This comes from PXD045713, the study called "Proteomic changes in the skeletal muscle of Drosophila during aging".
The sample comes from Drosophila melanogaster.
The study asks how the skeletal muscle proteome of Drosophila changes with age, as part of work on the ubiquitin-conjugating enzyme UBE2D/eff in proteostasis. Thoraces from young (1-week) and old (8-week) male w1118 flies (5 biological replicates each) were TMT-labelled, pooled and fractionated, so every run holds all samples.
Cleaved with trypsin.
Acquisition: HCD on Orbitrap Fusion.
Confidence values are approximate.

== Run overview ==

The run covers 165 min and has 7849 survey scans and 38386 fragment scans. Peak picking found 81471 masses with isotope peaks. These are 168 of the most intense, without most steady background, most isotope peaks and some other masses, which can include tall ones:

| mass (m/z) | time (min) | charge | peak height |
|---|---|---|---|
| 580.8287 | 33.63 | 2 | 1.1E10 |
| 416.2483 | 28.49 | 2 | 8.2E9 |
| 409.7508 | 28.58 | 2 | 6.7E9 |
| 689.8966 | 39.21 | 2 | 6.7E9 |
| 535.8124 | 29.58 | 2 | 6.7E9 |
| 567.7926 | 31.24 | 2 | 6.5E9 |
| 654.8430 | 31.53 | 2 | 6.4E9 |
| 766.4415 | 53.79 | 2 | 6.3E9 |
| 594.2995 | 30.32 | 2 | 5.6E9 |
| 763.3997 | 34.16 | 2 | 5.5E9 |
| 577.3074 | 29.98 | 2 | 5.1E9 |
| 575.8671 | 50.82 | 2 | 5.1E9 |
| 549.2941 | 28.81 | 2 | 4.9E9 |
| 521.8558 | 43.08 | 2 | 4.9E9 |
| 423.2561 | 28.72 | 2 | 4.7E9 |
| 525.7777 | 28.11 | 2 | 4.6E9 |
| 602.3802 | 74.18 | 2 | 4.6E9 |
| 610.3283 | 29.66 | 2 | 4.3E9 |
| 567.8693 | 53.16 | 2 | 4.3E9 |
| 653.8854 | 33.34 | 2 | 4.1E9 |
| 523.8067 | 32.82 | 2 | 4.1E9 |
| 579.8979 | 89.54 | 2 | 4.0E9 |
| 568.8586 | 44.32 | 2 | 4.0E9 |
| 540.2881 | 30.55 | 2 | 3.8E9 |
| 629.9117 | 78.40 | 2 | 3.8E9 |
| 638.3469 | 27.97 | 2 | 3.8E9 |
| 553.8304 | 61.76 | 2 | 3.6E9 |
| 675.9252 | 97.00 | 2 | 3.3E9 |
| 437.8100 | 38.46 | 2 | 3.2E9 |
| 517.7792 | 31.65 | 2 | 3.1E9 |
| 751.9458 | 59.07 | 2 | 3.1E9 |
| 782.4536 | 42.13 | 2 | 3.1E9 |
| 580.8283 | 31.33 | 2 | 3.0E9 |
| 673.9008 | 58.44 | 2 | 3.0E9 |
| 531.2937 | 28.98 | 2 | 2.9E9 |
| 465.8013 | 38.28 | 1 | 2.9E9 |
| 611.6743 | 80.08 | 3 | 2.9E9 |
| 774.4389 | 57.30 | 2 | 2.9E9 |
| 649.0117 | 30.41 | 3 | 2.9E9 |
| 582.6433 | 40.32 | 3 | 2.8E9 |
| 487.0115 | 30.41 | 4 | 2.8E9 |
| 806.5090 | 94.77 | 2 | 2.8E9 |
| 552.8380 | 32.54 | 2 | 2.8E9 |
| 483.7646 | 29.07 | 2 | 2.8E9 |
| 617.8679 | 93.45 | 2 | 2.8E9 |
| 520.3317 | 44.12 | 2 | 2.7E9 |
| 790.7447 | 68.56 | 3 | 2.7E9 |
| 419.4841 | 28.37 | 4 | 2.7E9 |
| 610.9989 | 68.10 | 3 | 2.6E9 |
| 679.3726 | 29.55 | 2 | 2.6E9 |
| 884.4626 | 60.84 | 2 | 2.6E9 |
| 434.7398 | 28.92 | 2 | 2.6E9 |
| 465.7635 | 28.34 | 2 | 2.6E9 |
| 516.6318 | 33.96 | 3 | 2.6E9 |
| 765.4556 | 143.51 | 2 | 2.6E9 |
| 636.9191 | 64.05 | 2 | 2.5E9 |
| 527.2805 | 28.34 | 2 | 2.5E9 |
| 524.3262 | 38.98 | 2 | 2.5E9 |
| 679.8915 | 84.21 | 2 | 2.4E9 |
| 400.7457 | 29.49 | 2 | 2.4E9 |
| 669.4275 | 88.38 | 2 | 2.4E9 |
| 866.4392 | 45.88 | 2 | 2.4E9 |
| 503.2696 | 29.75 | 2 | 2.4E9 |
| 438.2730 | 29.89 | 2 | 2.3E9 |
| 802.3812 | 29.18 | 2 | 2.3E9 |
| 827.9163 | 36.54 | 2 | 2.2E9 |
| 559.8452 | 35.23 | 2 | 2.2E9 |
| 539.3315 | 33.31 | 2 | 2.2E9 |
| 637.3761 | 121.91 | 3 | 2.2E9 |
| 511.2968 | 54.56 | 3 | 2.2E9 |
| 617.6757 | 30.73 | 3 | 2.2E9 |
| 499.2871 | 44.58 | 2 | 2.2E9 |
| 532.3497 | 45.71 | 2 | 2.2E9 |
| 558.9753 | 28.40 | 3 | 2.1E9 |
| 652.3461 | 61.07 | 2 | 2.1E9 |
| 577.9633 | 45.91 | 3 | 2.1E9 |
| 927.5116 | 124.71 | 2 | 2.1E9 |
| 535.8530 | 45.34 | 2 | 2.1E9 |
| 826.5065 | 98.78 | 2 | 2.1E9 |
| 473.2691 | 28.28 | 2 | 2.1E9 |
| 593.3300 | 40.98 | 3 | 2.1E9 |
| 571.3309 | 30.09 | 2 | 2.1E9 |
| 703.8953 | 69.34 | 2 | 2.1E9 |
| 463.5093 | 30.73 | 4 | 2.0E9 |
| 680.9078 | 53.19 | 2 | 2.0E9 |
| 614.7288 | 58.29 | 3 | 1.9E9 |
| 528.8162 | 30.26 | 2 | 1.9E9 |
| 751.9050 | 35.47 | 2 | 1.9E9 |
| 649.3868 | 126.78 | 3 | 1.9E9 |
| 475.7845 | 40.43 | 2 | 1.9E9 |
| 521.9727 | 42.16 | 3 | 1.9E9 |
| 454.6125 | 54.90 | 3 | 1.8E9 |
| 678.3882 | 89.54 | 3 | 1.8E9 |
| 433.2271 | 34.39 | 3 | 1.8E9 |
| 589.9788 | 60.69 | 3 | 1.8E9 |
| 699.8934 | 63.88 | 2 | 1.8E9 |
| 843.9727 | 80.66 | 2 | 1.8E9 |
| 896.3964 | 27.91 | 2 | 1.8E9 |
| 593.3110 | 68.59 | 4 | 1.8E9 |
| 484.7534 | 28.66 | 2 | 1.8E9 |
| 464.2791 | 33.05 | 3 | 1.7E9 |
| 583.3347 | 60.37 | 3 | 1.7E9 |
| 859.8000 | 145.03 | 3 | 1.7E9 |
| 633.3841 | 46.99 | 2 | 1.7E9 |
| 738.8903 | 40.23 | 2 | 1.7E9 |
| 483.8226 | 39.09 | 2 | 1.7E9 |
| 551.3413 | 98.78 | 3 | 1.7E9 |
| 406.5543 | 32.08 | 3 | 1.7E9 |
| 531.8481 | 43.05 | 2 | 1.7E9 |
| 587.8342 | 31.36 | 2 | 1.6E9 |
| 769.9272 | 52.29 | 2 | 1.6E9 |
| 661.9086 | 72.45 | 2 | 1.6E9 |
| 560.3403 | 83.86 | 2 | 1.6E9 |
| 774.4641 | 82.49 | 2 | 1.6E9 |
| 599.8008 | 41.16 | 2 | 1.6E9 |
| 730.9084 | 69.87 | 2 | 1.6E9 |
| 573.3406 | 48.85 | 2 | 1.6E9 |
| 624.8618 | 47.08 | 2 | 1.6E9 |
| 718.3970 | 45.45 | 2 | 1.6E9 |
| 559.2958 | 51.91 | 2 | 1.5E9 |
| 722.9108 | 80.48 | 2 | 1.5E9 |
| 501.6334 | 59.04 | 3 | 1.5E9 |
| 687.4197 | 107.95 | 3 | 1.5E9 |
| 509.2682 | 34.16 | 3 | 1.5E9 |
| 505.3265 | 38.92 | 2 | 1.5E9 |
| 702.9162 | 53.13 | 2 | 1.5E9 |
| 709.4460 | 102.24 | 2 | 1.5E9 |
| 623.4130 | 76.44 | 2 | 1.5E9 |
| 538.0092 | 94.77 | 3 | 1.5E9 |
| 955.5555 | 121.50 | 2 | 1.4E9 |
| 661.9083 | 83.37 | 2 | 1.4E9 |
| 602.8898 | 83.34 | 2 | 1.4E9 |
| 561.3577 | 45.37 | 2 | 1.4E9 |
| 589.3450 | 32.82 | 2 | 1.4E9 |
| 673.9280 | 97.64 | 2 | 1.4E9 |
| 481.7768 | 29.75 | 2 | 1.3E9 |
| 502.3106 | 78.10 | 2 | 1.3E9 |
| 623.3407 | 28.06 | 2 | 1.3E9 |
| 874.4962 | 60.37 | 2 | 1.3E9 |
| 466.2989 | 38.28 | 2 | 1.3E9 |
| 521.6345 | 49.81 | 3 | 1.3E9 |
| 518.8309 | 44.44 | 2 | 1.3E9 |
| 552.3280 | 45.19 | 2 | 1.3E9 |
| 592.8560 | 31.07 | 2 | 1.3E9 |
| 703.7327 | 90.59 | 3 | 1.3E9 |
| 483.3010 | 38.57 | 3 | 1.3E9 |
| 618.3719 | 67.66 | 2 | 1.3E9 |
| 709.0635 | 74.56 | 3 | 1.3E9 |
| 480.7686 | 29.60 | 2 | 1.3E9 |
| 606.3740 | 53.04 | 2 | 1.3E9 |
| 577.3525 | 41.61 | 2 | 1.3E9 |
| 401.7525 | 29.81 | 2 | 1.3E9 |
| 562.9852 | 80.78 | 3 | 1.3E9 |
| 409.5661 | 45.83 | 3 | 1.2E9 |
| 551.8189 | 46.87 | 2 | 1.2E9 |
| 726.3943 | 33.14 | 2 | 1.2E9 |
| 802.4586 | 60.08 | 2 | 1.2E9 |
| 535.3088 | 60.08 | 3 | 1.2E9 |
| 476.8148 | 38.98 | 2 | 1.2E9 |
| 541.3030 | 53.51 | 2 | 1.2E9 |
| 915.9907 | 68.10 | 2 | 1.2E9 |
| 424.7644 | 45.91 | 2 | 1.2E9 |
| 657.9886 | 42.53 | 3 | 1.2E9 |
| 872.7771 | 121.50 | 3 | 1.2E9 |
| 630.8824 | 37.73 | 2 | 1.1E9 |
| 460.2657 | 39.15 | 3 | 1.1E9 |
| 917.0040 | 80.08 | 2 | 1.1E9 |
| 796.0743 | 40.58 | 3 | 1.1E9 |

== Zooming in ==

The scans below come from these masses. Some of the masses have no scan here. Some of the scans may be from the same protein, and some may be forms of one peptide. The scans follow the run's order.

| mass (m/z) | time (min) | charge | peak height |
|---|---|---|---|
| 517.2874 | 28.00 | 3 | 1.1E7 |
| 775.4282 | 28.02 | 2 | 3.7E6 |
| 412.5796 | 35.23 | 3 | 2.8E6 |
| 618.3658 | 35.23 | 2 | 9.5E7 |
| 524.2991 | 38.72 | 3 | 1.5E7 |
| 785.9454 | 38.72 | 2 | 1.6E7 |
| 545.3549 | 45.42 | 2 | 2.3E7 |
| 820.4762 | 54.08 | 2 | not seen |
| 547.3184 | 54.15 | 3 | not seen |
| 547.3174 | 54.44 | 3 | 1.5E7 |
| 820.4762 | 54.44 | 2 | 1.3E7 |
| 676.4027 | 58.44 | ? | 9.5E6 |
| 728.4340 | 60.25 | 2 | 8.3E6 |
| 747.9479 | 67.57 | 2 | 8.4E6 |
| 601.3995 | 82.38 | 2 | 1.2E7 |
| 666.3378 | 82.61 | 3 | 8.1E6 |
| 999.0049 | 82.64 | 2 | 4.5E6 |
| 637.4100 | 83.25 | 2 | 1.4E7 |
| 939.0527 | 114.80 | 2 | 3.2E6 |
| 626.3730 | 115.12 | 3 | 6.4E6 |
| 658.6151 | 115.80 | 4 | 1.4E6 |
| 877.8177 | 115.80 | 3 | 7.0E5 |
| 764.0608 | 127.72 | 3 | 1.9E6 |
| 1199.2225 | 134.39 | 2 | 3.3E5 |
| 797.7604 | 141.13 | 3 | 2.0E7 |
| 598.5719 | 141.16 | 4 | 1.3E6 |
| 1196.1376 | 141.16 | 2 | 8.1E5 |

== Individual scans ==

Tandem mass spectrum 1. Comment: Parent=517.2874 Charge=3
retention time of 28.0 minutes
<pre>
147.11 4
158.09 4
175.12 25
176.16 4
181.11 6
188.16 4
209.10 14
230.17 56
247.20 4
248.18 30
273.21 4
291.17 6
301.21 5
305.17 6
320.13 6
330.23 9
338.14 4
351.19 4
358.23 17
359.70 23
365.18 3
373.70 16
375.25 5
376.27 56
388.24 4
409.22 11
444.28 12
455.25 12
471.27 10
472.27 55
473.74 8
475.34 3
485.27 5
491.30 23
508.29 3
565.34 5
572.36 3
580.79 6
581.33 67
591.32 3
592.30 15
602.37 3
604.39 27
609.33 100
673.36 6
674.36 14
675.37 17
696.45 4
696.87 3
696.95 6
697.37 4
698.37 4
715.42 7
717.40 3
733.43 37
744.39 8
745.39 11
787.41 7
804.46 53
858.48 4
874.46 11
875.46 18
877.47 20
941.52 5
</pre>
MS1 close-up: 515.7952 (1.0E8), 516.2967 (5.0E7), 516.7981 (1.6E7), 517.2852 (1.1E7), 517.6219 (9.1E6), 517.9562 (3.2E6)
Fragment annotation: 181.11 int. HA-CO, 209.10 int. HA, 230.17 whole tag, 273.21 a1, 301.21 b1, 305.17 b4^2, 320.13 int. HAE-H2O, 330.23 a2, 338.14 int. HAE, 358.23 b2, 365.18 b5-NH3^2, 373.70 b5^2, 376.27 y1, 409.22 b6^2, 444.28 a3, 471.27 y6^2, 472.27 b3, 473.74 b7^2, 491.30 y2, 581.33 a4, 591.32 b4-H2O, 592.30 b4-NH3, 604.39 y3, 609.33 b4, 715.42 y4-H2O, 733.43 y4, 804.46 y5, 941.52 y6
Top candidate: [TMT6plex]-AGNHHAELDK[TMT6plex], probability 99%
Protein: Carbonic anhydrase (CAH1, Q9V396)

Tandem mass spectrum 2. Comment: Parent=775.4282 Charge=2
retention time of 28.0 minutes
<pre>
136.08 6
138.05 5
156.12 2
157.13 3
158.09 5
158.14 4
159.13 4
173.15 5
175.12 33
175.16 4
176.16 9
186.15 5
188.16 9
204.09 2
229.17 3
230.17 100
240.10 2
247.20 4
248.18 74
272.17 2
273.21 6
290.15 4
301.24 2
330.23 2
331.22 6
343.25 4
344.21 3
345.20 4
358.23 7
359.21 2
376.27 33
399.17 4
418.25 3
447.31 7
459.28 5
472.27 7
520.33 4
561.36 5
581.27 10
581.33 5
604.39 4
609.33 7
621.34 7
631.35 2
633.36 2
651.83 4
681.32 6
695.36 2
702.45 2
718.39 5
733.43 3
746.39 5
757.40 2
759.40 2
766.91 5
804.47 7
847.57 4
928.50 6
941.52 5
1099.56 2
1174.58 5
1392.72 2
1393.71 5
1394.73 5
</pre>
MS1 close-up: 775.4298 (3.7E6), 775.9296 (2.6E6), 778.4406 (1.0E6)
Same neutral mass as scan 1, at another charge and at about the same time. Shared peaks include scan 1's b2, b3, b4, y1, y3, y4, y5 and y6.
Fragment annotation: 230.17 whole tag, 273.21 a1, 330.23 a2, 358.23 b2, 376.27 y1, 472.27 b3, 581.33 a4, 604.39 y3, 609.33 b4, 718.39 a5, 733.43 y4, 746.39 b5, 766.91 parent-NH3^2, 804.47 y5, 941.52 y6, 1174.58 b9
Top candidate: [TMT6plex]-AGNHHAELDK[TMT6plex], probability 99%
Protein: Carbonic anhydrase (CAH1, Q9V396)

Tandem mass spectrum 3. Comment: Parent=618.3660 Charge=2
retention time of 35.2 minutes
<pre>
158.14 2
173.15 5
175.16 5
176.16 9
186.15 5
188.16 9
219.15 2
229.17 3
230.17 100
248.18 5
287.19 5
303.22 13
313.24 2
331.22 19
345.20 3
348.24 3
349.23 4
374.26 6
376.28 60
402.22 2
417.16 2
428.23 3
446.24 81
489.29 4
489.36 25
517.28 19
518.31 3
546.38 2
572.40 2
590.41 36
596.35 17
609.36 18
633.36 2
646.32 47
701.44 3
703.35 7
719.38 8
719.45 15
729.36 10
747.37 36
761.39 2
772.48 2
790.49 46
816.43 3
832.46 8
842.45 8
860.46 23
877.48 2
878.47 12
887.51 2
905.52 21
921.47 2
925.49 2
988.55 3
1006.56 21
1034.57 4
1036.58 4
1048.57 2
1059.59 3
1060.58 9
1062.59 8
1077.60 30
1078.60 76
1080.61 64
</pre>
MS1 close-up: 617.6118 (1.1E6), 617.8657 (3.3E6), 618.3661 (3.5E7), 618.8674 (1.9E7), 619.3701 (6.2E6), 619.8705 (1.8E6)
Fragment annotation: 230.17 whole tag, 303.22 a1, 331.22 b1, 376.28 y1, 417.16 int. DAET, 428.23 b2-H2O, 446.24 b2, 489.29 a3, 489.36 y2, 517.28 b3, 572.40 y3-H2O, 590.41 y3, 609.36 parent-H2O^2, 646.32 b4, 701.44 y4-H2O, 719.38 a5, 719.45 y4, 729.36 b5-H2O, 747.37 b5, 772.48 y5-H2O, 790.49 y5, 832.46 a6, 842.45 b6-H2O, 860.46 b6, 887.51 y6-H2O, 905.52 y6
Top candidate: [TMT6plex]-TDAETLK[TMT6plex], probability 99%
Protein: Heat shock protein 83 (Gp93, Q9VAY2)

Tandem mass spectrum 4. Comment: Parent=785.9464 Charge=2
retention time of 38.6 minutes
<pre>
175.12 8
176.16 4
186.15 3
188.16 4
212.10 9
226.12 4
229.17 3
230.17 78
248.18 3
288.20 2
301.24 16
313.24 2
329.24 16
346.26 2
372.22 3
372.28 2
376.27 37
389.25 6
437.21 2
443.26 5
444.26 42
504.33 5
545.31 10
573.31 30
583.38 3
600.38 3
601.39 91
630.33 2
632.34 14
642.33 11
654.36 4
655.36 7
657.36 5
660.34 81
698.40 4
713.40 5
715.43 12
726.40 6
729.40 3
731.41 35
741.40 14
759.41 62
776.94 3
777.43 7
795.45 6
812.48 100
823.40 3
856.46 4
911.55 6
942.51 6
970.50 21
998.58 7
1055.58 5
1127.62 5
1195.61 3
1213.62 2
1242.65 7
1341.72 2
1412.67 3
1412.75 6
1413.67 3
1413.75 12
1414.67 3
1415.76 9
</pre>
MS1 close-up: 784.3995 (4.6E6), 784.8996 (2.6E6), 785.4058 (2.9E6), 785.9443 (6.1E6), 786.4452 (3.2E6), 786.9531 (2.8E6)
Fragment annotation: 212.10 int. PN, 226.12 int. PQ, 230.17 whole tag, 301.24 a1, 329.24 b1, 376.27 y1, 437.21 int. PNPQ, 444.26 b2, 504.33 y2, 545.31 a3, 573.31 b3, 583.38 y3-H2O, 601.39 y3, 632.34 a4, 642.33 b4-H2O, 660.34 b4, 698.40 y4-NH3, 715.43 y4, 731.41 a5, 741.40 b5-H2O, 759.41 b5, 776.94 parent-H2O^2, 777.43 parent-NH3^2, 795.45 y5-NH3, 812.48 y5, 856.46 b6, 911.55 y6, 942.51 a7, 970.50 b7, 998.58 y7, 1127.62 y8, 1195.61 b9, 1242.65 y9
Top candidate: [TMT6plex]-VDESVPNPQK[TMT6plex], probability 99%
Protein: HDC15078 (HDC15078, Q6IJE7)

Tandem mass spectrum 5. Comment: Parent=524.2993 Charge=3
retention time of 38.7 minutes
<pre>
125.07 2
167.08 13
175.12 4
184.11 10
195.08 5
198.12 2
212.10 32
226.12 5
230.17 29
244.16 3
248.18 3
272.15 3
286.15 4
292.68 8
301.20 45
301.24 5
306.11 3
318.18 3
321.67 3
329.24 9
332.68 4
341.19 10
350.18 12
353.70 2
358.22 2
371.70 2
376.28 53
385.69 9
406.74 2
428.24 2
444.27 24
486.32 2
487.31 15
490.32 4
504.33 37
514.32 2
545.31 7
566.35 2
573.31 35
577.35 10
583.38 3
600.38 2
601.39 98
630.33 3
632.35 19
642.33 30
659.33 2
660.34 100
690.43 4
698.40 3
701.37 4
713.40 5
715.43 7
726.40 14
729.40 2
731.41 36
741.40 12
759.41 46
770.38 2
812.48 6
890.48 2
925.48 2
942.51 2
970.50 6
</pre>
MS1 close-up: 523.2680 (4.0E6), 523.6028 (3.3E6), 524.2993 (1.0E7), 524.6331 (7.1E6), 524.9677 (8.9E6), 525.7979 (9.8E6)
The same neutral mass as scan 4, in a different charge state and at about the same time. Shared peaks include scan 4's b4, b5, b7, y1, y2, y3, y4 and y5.
Fragment annotation: 184.11 int. PN-CO, 198.12 int. PQ-CO, 212.10 int. PN, 226.12 int. PQ, 230.17 whole tag, 244.16 y2-NH3^2, 292.68 y3-NH3^2, 301.20 y3^2, 301.24 a1, 329.24 b1, 358.22 y4^2, 376.28 y1, 406.74 y5^2, 444.27 b2, 486.32 y2-H2O, 487.31 y2-NH3, 504.33 y2, 545.31 a3, 573.31 b3, 583.38 y3-H2O, 601.39 y3, 632.35 a4, 642.33 b4-H2O, 660.34 b4, 698.40 y4-NH3, 715.43 y4, 731.41 a5, 741.40 b5-H2O, 759.41 b5, 812.48 y5, 942.51 a7, 970.50 b7
Top candidate: [TMT6plex]-VDESVPNPQK[TMT6plex], probability 99%
Protein: HDC15078 (HDC15078, Q6IJE7)

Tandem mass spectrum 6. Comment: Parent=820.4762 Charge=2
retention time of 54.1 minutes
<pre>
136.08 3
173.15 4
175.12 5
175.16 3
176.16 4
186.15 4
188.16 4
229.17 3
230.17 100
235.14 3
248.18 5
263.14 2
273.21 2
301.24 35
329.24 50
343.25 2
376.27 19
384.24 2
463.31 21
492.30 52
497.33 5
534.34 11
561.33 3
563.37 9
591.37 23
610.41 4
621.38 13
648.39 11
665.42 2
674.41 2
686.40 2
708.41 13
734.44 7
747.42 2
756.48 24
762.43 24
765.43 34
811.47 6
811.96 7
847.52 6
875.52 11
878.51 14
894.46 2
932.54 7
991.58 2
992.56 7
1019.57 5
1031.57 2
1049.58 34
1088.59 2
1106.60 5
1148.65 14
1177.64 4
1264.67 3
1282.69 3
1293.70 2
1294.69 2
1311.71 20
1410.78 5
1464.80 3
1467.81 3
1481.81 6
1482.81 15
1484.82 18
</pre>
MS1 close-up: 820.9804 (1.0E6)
Fragment annotation: 136.08 Y immonium, 230.17 whole tag, 235.14 int. YV-CO, 263.14 int. YV, 301.24 a1, 329.24 b1, 376.27 y1, 463.31 y2, 492.30 b2, 534.34 y3, 563.37 a3, 591.37 b3, 621.38 y4, 648.39 b4, 708.41 y5, 734.44 a5, 747.42 y6-H2O, 762.43 b5, 765.43 y6, 811.47 parent-H2O^2, 811.96 parent-NH3^2, 847.52 a6, 875.52 b6, 878.51 y7, 932.54 b7, 991.58 a8, 992.56 y8, 1019.57 b8, 1031.57 y9-H2O, 1049.58 y9, 1088.59 b9-H2O, 1106.60 b9, 1148.65 y10, 1177.64 b10, 1264.67 b11, 1293.70 y11-H2O, 1294.69 y11-NH3, 1311.71 y11
Top candidate: [TMT6plex]-VYVGNLGSSASK[TMT6plex], probability 99%
Protein: RNA-binding protein 1 (Rbp1, Q02427)

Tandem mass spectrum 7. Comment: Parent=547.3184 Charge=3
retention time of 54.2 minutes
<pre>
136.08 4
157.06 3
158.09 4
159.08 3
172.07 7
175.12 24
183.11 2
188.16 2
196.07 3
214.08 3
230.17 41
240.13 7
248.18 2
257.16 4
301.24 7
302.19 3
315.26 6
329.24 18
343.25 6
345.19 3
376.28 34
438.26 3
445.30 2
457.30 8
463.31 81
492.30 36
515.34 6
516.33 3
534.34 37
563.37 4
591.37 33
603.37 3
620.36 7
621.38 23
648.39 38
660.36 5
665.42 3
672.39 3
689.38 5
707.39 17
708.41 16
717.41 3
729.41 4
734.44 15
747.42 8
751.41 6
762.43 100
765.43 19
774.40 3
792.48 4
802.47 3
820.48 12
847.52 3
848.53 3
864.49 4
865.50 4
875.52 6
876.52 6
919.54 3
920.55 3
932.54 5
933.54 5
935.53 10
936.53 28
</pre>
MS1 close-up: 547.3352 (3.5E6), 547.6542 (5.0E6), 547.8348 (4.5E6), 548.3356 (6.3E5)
Same neutral mass as scan 6, in a different charge state and at about the same time. The peaks in common include that scan's b6, b7, y1, y2, y3, y4, y5 and y6.
Fragment annotation: 136.08 Y immonium, 159.08 int. SA, 172.07 int. GN, 230.17 whole tag, 301.24 a1, 302.19 y4-H2O^2, 329.24 b1, 376.28 y1, 445.30 y2-H2O, 463.31 y2, 492.30 b2, 516.33 y3-H2O, 534.34 y3, 563.37 a3, 591.37 b3, 603.37 y4-H2O, 621.38 y4, 648.39 b4, 708.41 y5, 734.44 a5, 747.42 y6-H2O, 762.43 b5, 765.43 y6, 820.48 parent^2, 847.52 a6, 848.53 a6 iso1, 875.52 b6, 876.52 b6 iso1, 932.54 b7, 933.54 b7 iso1
Top candidate: [TMT6plex]-VYVGNLGSSASK[TMT6plex], probability 99%
Protein: RNA-binding protein 1 (Rbp1, Q02427)

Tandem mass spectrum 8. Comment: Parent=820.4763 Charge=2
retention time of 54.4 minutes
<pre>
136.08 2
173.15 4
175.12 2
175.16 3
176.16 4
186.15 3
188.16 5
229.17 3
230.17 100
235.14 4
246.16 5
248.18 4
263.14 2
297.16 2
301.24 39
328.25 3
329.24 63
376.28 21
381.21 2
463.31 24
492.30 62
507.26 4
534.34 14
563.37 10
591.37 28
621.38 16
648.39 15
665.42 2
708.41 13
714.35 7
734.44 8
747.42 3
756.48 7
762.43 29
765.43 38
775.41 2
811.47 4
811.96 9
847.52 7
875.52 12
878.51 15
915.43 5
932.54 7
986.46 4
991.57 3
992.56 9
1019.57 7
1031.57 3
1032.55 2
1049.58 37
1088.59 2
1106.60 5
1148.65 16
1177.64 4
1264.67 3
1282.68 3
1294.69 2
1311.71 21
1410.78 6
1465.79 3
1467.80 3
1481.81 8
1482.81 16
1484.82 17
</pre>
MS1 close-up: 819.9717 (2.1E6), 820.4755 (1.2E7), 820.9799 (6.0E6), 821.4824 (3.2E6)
Same precursor as scan 6 and at about the same time. The peaks in common include that scan's y4, y5, y6, y7, y8, y9, y10 and y11.
Fragment annotation: 136.08 Y immonium, 230.17 whole tag, 235.14 int. YV-CO, 263.14 int. YV, 301.24 a1, 329.24 b1, 376.28 y1, 463.31 y2, 492.30 b2, 534.34 y3, 563.37 a3, 591.37 b3, 621.38 y4, 648.39 b4, 708.41 y5, 734.44 a5, 747.42 y6-H2O, 762.43 b5, 765.43 y6, 811.47 parent-H2O^2, 811.96 parent-NH3^2, 847.52 a6, 875.52 b6, 878.51 y7, 932.54 b7, 991.57 a8, 992.56 y8, 1019.57 b8, 1031.57 y9-H2O, 1032.55 y9-NH3, 1049.58 y9, 1088.59 b9-H2O, 1106.60 b9, 1148.65 y10, 1177.64 b10, 1264.67 b11, 1294.69 y11-NH3, 1311.71 y11
Top candidate: [TMT6plex]-VYVGNLGSSASK[TMT6plex], probability 99%
Protein: RNA-binding protein 1 (Rbp1, Q02427)

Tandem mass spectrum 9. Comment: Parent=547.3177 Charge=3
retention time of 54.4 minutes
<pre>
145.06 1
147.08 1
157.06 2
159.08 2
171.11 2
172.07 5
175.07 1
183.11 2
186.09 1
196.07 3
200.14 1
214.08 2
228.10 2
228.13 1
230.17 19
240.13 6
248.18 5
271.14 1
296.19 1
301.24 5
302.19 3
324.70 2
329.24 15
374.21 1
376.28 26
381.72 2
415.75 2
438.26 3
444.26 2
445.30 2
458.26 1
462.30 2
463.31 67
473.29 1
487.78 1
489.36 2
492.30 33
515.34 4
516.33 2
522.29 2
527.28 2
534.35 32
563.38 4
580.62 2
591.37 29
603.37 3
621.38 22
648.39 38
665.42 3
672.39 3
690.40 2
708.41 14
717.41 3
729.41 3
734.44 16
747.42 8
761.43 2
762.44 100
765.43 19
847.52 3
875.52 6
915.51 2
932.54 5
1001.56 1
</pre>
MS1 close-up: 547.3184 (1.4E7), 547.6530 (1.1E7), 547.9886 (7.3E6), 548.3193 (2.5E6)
Same precursor as scan 7 and at about the same time. Recurring here: scan 7's b6, b7, y1, y2, y3, y4, y5 and y6.
Fragment annotation: 145.06 int. GS, 147.08 int. SS-CO, 157.06 int. SS-H2O, 159.08 int. SA, 171.11 int. LG, 172.07 int. GN, 175.07 int. SS, 200.14 int. NL-CO, 228.13 int. NL, 230.17 whole tag, 271.14 int. VGN, 301.24 a1, 302.19 y4-H2O^2, 329.24 b1, 374.21 y6-H2O^2, 376.28 y1, 445.30 y2-H2O, 463.31 y2, 487.78 y8-H2O^2, 492.30 b2, 516.33 y3-H2O, 534.35 y3, 563.38 a3, 591.37 b3, 603.37 y4-H2O, 621.38 y4, 648.39 b4, 690.40 y5-H2O, 708.41 y5, 734.44 a5, 747.42 y6-H2O, 762.44 b5, 765.43 y6, 847.52 a6, 875.52 b6, 915.51 b7-NH3, 932.54 b7, 1001.56 b8-H2O
Top candidate: [TMT6plex]-VYVGNLGSSASK[TMT6plex], probability 99%
Protein: RNA-binding protein 1 (Rbp1, Q02427)

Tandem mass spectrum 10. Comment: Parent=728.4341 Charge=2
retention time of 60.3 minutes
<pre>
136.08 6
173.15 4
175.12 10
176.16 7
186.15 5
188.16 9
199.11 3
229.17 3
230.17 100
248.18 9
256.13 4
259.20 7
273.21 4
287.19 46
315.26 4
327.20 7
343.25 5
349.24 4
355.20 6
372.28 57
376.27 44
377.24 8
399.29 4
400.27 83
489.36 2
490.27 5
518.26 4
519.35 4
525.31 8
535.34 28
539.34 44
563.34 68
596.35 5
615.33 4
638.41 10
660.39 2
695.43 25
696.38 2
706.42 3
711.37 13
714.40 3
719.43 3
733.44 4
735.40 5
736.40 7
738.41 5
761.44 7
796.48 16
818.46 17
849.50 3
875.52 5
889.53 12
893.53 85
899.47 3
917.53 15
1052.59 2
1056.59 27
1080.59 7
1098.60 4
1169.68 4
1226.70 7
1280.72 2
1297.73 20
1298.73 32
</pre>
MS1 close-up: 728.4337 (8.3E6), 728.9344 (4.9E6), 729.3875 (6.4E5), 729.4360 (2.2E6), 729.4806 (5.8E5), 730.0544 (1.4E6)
Fragment annotation: 136.08 Y immonium, 199.11 int. PT, 230.17 whole tag, 256.13 int. PTG, 259.20 a1, 287.19 b1, 355.20 int. PTGV, 372.28 a2, 376.27 y1, 400.27 b2, 518.26 int. PTGVY, 535.34 a3, 539.34 y2, 563.34 b3, 638.41 y3, 660.39 b4, 695.43 y4, 719.43 parent-H2O^2, 733.44 a5, 761.44 b5, 796.48 y5, 818.46 b6, 875.52 y6-H2O, 889.53 a7, 893.53 y6, 917.53 b7, 1052.59 a8, 1056.59 y7, 1080.59 b8, 1169.68 y8
Top candidate: [TMT6plex]-GIYPTGVYK[TMT6plex], probability 99%
Protein: Bifunctional peptidase and (3S)-lysyl hydroxylase JMJD7 (JMJD7, Q9VU77)

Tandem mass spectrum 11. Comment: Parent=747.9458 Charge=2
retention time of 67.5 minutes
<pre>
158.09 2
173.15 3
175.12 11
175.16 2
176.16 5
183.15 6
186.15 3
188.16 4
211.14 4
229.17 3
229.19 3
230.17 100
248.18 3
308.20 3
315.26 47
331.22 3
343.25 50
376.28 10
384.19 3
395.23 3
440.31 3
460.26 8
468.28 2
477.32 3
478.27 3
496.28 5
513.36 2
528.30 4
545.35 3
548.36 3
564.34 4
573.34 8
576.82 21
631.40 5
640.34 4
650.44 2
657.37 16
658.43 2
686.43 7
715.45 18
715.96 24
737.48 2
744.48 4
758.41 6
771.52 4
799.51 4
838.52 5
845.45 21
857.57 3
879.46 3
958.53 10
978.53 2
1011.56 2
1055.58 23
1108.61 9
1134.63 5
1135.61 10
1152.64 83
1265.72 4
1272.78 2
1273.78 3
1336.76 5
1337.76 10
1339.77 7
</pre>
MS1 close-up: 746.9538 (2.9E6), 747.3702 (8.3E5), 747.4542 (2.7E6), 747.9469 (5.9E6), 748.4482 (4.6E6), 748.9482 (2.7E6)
Fragment annotation: 158.09 y1-NH3, 175.12 y1, 183.15 int. PL-CO, 211.14 int. PL, 230.17 whole tag, 308.20 int. PPL, 315.26 a1, 343.25 b1, 384.19 int. PTNA, 395.23 int. PPLS, 440.31 b2, 496.28 int. PPLST, 528.30 y10^2, 576.82 y11^2, 640.34 y6-NH3, 650.44 b4, 657.37 y6, 737.48 b5, 758.41 y7, 838.52 b6, 845.45 y8, 958.53 y9, 1055.58 y10, 1134.63 y11-H2O, 1135.61 y11-NH3, 1152.64 y11
Top candidate: [TMT6plex]-LPPLSTPTNAVR, probability 99%
Protein: Phosphatidylinositol 4-phosphate 5-kinase type-1 sktl (sktl, Q9W2R3)

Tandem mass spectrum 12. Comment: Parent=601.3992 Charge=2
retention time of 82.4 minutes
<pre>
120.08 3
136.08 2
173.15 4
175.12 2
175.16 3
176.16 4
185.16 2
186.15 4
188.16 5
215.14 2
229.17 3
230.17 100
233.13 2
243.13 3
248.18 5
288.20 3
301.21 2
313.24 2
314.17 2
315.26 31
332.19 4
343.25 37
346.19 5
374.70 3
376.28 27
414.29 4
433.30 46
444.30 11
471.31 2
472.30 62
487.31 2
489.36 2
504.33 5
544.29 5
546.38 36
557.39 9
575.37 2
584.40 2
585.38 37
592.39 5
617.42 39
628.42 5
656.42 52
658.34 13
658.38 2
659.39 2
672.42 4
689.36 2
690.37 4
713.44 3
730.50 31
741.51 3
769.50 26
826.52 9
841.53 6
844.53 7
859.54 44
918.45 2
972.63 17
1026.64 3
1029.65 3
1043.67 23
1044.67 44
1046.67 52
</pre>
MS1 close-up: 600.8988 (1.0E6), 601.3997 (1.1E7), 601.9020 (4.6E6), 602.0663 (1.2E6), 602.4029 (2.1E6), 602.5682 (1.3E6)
Fragment annotation: 215.14 int. EL-CO, 230.17 whole tag, 243.13 int. EL, 314.17 int. ELA, 315.26 a1, 343.25 b1, 376.28 y1, 444.30 a2, 472.30 b2, 489.36 y2, 546.38 y3, 557.39 a3, 585.38 b3, 592.39 parent-H2O^2, 617.42 y4, 628.42 a4, 656.42 b4, 713.44 b5, 730.50 y5, 826.52 b6, 841.53 y6-H2O, 859.54 y6
Top candidate: [TMT6plex]-LELAGLK[TMT6plex], probability 35% / [TMT6plex]-LELGALK[TMT6plex], probability 10%

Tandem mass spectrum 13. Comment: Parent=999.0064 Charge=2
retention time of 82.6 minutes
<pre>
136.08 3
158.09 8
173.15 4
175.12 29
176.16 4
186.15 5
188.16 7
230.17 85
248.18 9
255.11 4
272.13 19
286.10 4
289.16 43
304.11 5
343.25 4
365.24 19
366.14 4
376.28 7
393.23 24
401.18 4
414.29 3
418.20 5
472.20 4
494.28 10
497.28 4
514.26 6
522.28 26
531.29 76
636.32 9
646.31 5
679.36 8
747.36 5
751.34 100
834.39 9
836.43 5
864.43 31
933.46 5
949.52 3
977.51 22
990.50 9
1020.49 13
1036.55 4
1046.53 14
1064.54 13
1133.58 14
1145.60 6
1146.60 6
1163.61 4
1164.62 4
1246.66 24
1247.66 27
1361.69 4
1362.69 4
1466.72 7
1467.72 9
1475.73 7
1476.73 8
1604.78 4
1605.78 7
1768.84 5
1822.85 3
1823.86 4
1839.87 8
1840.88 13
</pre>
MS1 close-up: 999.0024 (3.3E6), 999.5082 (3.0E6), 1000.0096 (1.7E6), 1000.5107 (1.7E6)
Fragment annotation: 136.08 Y immonium, 158.09 y1-NH3, 175.12 y1, 230.17 whole tag, 272.13 y2-NH3, 286.10 int. STD-H2O, 289.16 y2, 304.11 int. STD, 365.24 a1, 393.23 b1, 401.18 y3-NH3, 418.20 y3, 472.20 int. ENDI, 494.28 a2, 514.26 y4-NH3, 522.28 b2, 531.29 y4, 636.32 b3, 646.31 y5, 747.36 y6, 751.34 b4, 834.39 y7, 836.43 a5, 864.43 b5, 933.46 y8, 949.52 a6, 977.51 b6, 990.50 parent-NH3^2, 1020.49 y9, 1036.55 a7, 1046.53 b7-H2O, 1064.54 b7, 1133.58 y10, 1145.60 b8-H2O, 1146.60 b8-H2O iso1, 1163.61 b8, 1164.62 b8 iso1, 1246.66 y11, 1247.66 y11 iso1, 1361.69 y12, 1362.69 y12 iso1, 1466.72 b11, 1467.72 b11 iso1, 1475.73 y13, 1476.73 y13 iso1, 1604.78 y14
Top candidate: [TMT6plex]-YENDILSVSTDLENR, probability 99%
Protein: RE50040p (Dmel\CG5510, Q9VCC2)

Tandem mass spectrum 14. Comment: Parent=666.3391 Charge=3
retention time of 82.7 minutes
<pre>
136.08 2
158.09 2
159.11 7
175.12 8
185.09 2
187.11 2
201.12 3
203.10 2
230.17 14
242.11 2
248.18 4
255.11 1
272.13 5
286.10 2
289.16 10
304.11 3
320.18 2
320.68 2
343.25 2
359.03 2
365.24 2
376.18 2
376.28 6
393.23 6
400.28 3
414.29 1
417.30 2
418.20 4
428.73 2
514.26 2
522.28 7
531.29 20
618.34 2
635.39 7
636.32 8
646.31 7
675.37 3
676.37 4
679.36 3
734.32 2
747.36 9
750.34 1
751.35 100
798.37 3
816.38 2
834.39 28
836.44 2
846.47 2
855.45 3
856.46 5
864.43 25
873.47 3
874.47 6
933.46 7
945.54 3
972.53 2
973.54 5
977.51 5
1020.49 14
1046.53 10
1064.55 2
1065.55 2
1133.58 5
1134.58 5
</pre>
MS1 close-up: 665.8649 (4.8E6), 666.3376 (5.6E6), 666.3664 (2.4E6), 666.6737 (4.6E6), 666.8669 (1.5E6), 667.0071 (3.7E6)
The same neutral mass as scan 13, in a different charge state and at about the same time. Recurring here: scan 13's y3, y4, y5, y6, y7, y8, y9 and y10.
Fragment annotation: 136.08 Y immonium, 158.09 y1-NH3, 159.11 int. SV-CO, 175.12 y1, 187.11 int. SV, 201.12 int. LS, 230.17 whole tag, 272.13 y2-NH3, 286.10 int. STD-H2O, 289.16 y2, 304.11 int. STD, 365.24 a1, 393.23 b1, 418.20 y3, 514.26 y4-NH3, 522.28 b2, 531.29 y4, 636.32 b3, 646.31 y5, 734.32 b4-NH3, 747.36 y6, 751.35 b4, 816.38 y7-H2O, 834.39 y7, 836.44 a5, 864.43 b5, 933.46 y8, 977.51 b6, 1020.49 y9, 1046.53 b7-H2O, 1064.55 b7, 1065.55 b7 iso1, 1133.58 y10, 1134.58 y10 iso1
Top candidate: [TMT6plex]-YENDILSVSTDLENR, probability 99%
Protein: RE50040p (Dmel\CG5510, Q9VCC2)

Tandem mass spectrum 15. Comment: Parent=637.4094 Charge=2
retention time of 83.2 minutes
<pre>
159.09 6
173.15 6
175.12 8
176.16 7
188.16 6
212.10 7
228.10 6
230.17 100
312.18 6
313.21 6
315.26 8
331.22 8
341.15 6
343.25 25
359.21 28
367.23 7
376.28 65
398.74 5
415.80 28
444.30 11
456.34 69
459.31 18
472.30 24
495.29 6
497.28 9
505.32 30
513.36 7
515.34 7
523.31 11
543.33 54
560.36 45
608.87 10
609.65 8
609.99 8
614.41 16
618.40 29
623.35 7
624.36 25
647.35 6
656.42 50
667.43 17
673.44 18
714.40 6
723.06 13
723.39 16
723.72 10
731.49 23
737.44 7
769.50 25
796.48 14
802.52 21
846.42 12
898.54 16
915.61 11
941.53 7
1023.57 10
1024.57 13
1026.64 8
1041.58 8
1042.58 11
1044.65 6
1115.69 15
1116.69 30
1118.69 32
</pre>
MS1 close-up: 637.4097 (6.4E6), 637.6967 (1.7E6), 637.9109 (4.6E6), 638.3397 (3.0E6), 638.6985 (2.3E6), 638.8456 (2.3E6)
Fragment annotation: 230.17 whole tag, 331.22 a1, 359.21 b1, 376.28 y1, 444.30 a2, 472.30 b2, 505.32 y2, 515.34 a3, 543.33 b3, 618.40 y3, 656.42 b4, 731.49 y4, 769.50 b5, 802.52 y5, 898.54 b6, 915.61 y6
Top candidate: [TMT6plex]-ELALIEK[TMT6plex], probability 99%
Protein: Crossveinless c, isoform C (cv-c, A8JR05)

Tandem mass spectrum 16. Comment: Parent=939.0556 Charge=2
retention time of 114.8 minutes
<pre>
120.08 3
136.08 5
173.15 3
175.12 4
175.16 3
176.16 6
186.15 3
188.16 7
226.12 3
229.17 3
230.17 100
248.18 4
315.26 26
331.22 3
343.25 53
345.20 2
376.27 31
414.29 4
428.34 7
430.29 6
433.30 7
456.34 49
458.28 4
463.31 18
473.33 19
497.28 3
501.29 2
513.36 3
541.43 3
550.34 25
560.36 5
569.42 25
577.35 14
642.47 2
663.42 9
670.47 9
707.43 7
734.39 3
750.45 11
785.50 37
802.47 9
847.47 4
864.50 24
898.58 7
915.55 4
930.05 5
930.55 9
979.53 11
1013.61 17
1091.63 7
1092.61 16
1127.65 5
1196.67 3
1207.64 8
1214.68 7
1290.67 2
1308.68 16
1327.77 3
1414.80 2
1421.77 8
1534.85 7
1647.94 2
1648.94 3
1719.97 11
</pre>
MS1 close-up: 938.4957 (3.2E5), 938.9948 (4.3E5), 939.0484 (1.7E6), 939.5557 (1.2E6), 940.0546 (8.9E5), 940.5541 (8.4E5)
Fragment annotation: 230.17 whole tag, 315.26 a1, 343.25 b1, 376.27 y1, 428.34 a2, 456.34 b2, 463.31 y2, 541.43 a3, 550.34 y3, 569.42 b3, 642.47 a4, 663.42 y4, 670.47 b4, 750.45 y5, 785.50 b5, 847.47 y6-NH3, 864.50 y6, 898.58 b6, 930.05 parent-H2O^2, 930.55 parent-NH3^2, 979.53 y7, 1013.61 b7, 1092.61 y8, 1127.65 b8, 1196.67 b9-H2O, 1207.64 y9, 1214.68 b9, 1290.67 y10-H2O, 1308.68 y10, 1327.77 b10, 1414.80 b11, 1421.77 y11, 1534.85 y12
Top candidate: [TMT6plex]-LLLTDLDNSLSSK[TMT6plex], probability 99%
Protein: Sulfhydryl oxidase (Qsox2, Q9VD61)

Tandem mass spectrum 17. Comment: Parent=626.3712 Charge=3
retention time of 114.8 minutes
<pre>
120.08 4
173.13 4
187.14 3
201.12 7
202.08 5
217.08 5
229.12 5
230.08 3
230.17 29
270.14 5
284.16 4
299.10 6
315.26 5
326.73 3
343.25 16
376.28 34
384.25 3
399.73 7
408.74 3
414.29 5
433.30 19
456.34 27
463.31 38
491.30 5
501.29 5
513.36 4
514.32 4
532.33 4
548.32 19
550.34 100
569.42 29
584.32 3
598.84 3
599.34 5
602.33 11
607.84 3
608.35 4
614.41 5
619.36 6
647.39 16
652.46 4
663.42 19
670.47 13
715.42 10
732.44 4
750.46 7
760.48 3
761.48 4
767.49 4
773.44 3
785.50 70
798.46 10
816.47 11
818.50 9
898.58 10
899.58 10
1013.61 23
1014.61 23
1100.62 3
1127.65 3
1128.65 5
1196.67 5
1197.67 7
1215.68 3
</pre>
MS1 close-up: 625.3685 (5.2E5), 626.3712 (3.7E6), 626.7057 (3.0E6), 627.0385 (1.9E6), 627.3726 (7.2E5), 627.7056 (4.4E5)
The same neutral mass as scan 16, at another charge and at about the same time. The peaks in common include scan 16's b6, b7, b8, y1, y2, y3, y4 and y5.
Fragment annotation: 173.13 int. SL-CO, 201.12 int. SL, 202.08 int. NS, 217.08 int. TD, 229.12 int. DL, 230.08 int. DN, 230.17 whole tag, 315.26 a1, 343.25 b1, 376.28 y1, 456.34 b2, 463.31 y2, 532.33 y3-H2O, 550.34 y3, 569.42 b3, 652.46 b4-H2O, 663.42 y4, 670.47 b4, 732.44 y5-H2O, 750.46 y5, 767.49 b5-H2O, 785.50 b5, 898.58 b6, 899.58 b6 iso1, 1013.61 b7, 1014.61 b7 iso1, 1127.65 b8, 1196.67 b9-H2O, 1197.67 b9-H2O iso1
Top candidate: [TMT6plex]-LLLTDLDNSLSSK[TMT6plex], probability 99%
Protein: Sulfhydryl oxidase (Qsox2, Q9VD61)
Further peaks fit a co-eluting peptide: [TMT6plex]-AIVTFGLSELQDK[TMT6plex], charge 3, m/z 627.04; its peaks: 414.29 b2, 491.30 y2, 513.36 b3, 614.41 b4, 619.36 y3, 761.48 b5, 818.50 b6

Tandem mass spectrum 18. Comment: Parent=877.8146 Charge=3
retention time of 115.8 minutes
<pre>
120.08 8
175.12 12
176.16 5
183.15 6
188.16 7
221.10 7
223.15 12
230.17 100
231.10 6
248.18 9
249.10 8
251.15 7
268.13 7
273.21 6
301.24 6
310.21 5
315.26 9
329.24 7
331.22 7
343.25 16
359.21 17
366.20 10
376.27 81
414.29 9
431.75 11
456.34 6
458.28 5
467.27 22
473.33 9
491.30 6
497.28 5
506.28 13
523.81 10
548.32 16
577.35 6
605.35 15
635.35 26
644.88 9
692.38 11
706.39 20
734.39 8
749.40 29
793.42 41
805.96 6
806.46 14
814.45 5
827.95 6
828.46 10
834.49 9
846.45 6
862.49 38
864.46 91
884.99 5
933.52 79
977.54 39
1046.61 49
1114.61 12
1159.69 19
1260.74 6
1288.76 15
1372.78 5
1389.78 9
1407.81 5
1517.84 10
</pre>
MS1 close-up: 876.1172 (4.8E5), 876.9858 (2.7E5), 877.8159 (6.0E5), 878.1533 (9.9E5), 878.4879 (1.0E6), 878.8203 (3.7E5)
Fragment annotation: 120.08 F immonium, 223.15 int. HI-CO, 230.17 whole tag, 231.10 int. TE, 251.15 int. HI, 331.22 a1, 359.21 b1, 376.27 y1, 491.30 y2, 506.28 b2, 548.32 y3, 577.35 a3, 605.35 b3, 635.35 y4, 692.38 b4, 706.39 y5, 749.40 b5, 793.42 y6, 827.95 b13^2, 828.46 b13^2 iso1, 834.49 a6, 846.45 y7-H2O, 862.49 b6, 864.46 y7, 933.52 b7, 977.54 y8, 1046.61 b8, 1114.61 y9, 1159.69 b9, 1260.74 b10, 1389.78 b11, 1517.84 b12
Top candidate: [TMT6plex]-EFVSGLALLTEQHIASASGDK[TMT6plex], probability 99%
Protein: tRNA (guanine-N(7)-)-methyltransferase non-catalytic subunit wuho (wuho, Q9W415)

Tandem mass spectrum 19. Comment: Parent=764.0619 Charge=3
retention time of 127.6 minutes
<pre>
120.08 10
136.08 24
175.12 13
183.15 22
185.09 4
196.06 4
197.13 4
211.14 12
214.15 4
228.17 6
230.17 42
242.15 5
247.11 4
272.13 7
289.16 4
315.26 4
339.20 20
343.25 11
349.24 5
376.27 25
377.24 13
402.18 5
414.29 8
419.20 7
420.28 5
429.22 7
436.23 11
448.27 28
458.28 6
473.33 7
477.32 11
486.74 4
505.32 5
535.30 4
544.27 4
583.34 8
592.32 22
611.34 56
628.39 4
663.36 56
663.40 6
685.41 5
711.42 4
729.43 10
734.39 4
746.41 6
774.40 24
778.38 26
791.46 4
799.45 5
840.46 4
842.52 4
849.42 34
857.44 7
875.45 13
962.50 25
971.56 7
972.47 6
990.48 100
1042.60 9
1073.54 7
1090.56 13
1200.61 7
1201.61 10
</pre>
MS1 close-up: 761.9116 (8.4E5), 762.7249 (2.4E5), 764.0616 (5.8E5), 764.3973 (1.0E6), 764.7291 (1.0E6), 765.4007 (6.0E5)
Fragment annotation: 120.08 F immonium, 136.08 Y immonium, 175.12 y1, 183.15 int. PL-CO, 211.14 int. PL, 214.15 int. LQ-CO, 230.17 whole tag, 242.15 int. LQ, 272.13 y2-NH3, 289.16 y2, 339.20 int. PLQ, 349.24 a1, 377.24 b1, 419.20 y3-NH3, 420.28 a2, 436.23 y3, 448.27 b2, 535.30 y4, 583.34 a3, 592.32 y5, 611.34 b3, 663.36 y6, 746.41 a4, 774.40 b4, 778.38 y7, 849.42 y8, 857.44 b5-H2O, 875.45 b5, 962.50 y9, 972.47 b6-H2O, 990.48 b6, 1073.54 y10-NH3, 1090.56 y10, 1200.61 b8, 1201.61 b8 iso1
Top candidate: [TMT6plex]-FAYYTDPLQLADAGVFNR, probability 99%
Protein: GH18971p (Dmel\CG15772, Q9W483)

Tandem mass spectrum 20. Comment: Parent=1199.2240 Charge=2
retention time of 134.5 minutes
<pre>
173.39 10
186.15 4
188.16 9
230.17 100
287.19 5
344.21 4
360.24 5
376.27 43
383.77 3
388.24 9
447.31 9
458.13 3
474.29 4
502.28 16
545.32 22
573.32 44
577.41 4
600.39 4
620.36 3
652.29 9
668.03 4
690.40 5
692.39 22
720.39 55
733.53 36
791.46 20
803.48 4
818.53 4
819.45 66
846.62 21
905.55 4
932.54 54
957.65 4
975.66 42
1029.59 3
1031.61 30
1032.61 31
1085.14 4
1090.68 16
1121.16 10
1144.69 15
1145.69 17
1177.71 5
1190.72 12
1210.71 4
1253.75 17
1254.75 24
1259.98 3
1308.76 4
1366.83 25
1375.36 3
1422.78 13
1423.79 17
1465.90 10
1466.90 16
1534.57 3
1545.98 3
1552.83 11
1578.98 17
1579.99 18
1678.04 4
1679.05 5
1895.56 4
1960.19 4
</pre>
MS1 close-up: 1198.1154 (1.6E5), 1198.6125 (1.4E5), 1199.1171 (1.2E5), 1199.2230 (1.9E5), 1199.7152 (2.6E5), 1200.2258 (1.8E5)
Fragment annotation: 230.17 whole tag, 287.19 b1, 360.24 a2, 376.27 y1, 388.24 b2, 474.29 a4, 502.28 b4, 545.32 a5, 573.32 b5, 600.39 int. EIK[TMT6plex], 692.39 a6, 720.39 b6, 733.53 y2, 791.46 a7, 819.45 b7, 846.62 y3, 932.54 b8, 957.65 y4-H2O, 975.66 y4, 1031.61 b9, 1032.61 b9 iso1, 1090.68 y5, 1144.69 b10, 1145.69 b10 iso1, 1253.75 y6, 1254.75 y6 iso1, 1366.83 y7, 1422.78 b12, 1423.79 b12 iso1, 1465.90 y8, 1466.90 y8 iso1, 1578.98 y9, 1579.99 y9 iso1, 1678.04 y10, 1679.05 y10 iso1
Top candidate: [TMT6plex]-GTGGAFVLVLYDEIK[TMT6plex]K[TMT6plex], probability 99%
Protein: ADP,ATP carrier protein (sesB, Q26365)

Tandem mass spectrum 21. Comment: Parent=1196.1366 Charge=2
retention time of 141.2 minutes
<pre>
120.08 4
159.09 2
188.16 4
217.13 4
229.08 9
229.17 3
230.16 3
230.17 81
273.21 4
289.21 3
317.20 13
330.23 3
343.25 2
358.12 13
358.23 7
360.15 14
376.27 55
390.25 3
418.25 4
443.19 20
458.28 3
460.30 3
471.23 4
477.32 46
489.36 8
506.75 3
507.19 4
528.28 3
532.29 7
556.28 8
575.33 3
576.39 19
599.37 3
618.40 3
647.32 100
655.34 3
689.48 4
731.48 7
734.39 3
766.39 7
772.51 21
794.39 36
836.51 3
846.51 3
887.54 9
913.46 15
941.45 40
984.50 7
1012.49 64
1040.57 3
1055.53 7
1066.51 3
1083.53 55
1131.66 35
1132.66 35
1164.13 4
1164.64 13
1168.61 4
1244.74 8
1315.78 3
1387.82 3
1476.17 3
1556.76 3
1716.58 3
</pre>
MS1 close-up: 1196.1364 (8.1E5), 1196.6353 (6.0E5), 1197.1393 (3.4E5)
Fragment annotation: 120.08 F immonium, 230.17 whole tag, 289.21 a1, 317.20 b1, 360.15 int. PFD, 376.27 y1, 390.25 a2, 418.25 b2, 460.30 y2-NH3, 477.32 y2, 507.19 int. PFDM[Oxidation], 532.29 b3, 576.39 y3, 647.32 b4, 689.48 y4, 766.39 a5, 772.51 y5-CH4SO, 794.39 b5, 836.51 y5, 887.54 y6-CH4SO, 913.46 a6, 941.45 b6, 984.50 a7, 1012.49 b7, 1055.53 a8, 1066.51 b8-NH3, 1083.53 b8, 1131.66 y8-CH4SO, 1132.66 y8-CH4SO iso1, 1164.13 parent-CH4SO^2, 1244.74 y9-CH4SO, 1315.78 y10-CH4SO
Top candidate: [TMT6plex]-STNDFFAALPFDM[Oxidation]LVTK[TMT6plex], probability 99%
Protein: RH24258p (Jhbp14, Q8SXF9)

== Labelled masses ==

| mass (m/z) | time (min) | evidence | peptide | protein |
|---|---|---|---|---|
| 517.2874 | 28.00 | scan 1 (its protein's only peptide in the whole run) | [TMT6plex]-AGNHHAELDK[TMT6plex] | CAH1 (rests on one peptide) |
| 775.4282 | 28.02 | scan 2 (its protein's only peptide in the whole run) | [TMT6plex]-AGNHHAELDK[TMT6plex] | CAH1 (rests on one peptide) |
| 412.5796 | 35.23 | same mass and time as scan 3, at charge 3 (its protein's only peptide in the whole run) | [TMT6plex]-TDAETLK[TMT6plex] | Gp93 (rests on one peptide) |
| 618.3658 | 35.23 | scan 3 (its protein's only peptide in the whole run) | [TMT6plex]-TDAETLK[TMT6plex] | Gp93 (rests on one peptide) |
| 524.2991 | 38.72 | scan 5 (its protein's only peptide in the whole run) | [TMT6plex]-VDESVPNPQK[TMT6plex] | HDC15078 (Q6IJE7) (rests on one peptide) |
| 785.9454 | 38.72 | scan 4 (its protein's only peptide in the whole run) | [TMT6plex]-VDESVPNPQK[TMT6plex] | HDC15078 (Q6IJE7) (rests on one peptide) |
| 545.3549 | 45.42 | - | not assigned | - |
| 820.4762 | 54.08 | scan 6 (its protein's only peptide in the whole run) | [TMT6plex]-VYVGNLGSSASK[TMT6plex] | Rbp1 (rests on one peptide) |
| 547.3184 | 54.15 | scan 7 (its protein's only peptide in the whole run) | [TMT6plex]-VYVGNLGSSASK[TMT6plex] | Rbp1 (rests on one peptide) |
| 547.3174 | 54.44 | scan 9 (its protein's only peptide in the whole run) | [TMT6plex]-VYVGNLGSSASK[TMT6plex] | Rbp1 (rests on one peptide) |
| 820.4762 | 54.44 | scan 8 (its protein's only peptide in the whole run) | [TMT6plex]-VYVGNLGSSASK[TMT6plex] | Rbp1 (rests on one peptide) |
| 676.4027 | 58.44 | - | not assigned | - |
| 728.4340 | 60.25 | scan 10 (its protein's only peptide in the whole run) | [TMT6plex]-GIYPTGVYK[TMT6plex] | JMJD7 (rests on one peptide) |
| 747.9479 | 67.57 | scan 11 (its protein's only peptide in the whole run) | [TMT6plex]-LPPLSTPTNAVR | sktl (rests on one peptide) |
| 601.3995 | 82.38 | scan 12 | [TMT6plex]-LELAGLK[TMT6plex] (only a guess) | - |
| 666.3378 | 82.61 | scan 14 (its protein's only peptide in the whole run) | [TMT6plex]-YENDILSVSTDLENR | RE50040p (Q9VCC2) (rests on one peptide) |
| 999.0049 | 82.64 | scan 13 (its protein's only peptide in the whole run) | [TMT6plex]-YENDILSVSTDLENR | RE50040p (Q9VCC2) (rests on one peptide) |
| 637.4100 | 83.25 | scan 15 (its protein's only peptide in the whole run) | [TMT6plex]-ELALIEK[TMT6plex] | cv-c (rests on one peptide) |
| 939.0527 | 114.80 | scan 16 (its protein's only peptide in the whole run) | [TMT6plex]-LLLTDLDNSLSSK[TMT6plex] | Qsox2 (rests on one peptide) |
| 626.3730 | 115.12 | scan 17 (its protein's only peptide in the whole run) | [TMT6plex]-LLLTDLDNSLSSK[TMT6plex] | Qsox2 (rests on one peptide) |
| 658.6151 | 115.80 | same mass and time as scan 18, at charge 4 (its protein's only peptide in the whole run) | [TMT6plex]-EFVSGLALLTEQHIASASGDK[TMT6plex] | wuho (rests on one peptide) |
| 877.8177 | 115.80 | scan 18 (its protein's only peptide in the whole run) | [TMT6plex]-EFVSGLALLTEQHIASASGDK[TMT6plex] | wuho (rests on one peptide) |
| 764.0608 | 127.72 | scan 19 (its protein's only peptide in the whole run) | [TMT6plex]-FAYYTDPLQLADAGVFNR | GH18971p (Q9W483) (rests on one peptide) |
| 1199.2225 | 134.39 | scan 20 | [TMT6plex]-GTGGAFVLVLYDEIK[TMT6plex]K[TMT6plex] | sesB |
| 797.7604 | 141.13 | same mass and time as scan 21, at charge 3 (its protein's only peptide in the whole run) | [TMT6plex]-STNDFFAALPFDM[Oxidation]LVTK[TMT6plex] | Jhbp14 (rests on one peptide) |
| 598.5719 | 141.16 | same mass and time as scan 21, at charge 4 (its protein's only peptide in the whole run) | [TMT6plex]-STNDFFAALPFDM[Oxidation]LVTK[TMT6plex] | Jhbp14 (rests on one peptide) |
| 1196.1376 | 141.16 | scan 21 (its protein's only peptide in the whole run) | [TMT6plex]-STNDFFAALPFDM[Oxidation]LVTK[TMT6plex] | Jhbp14 (rests on one peptide) |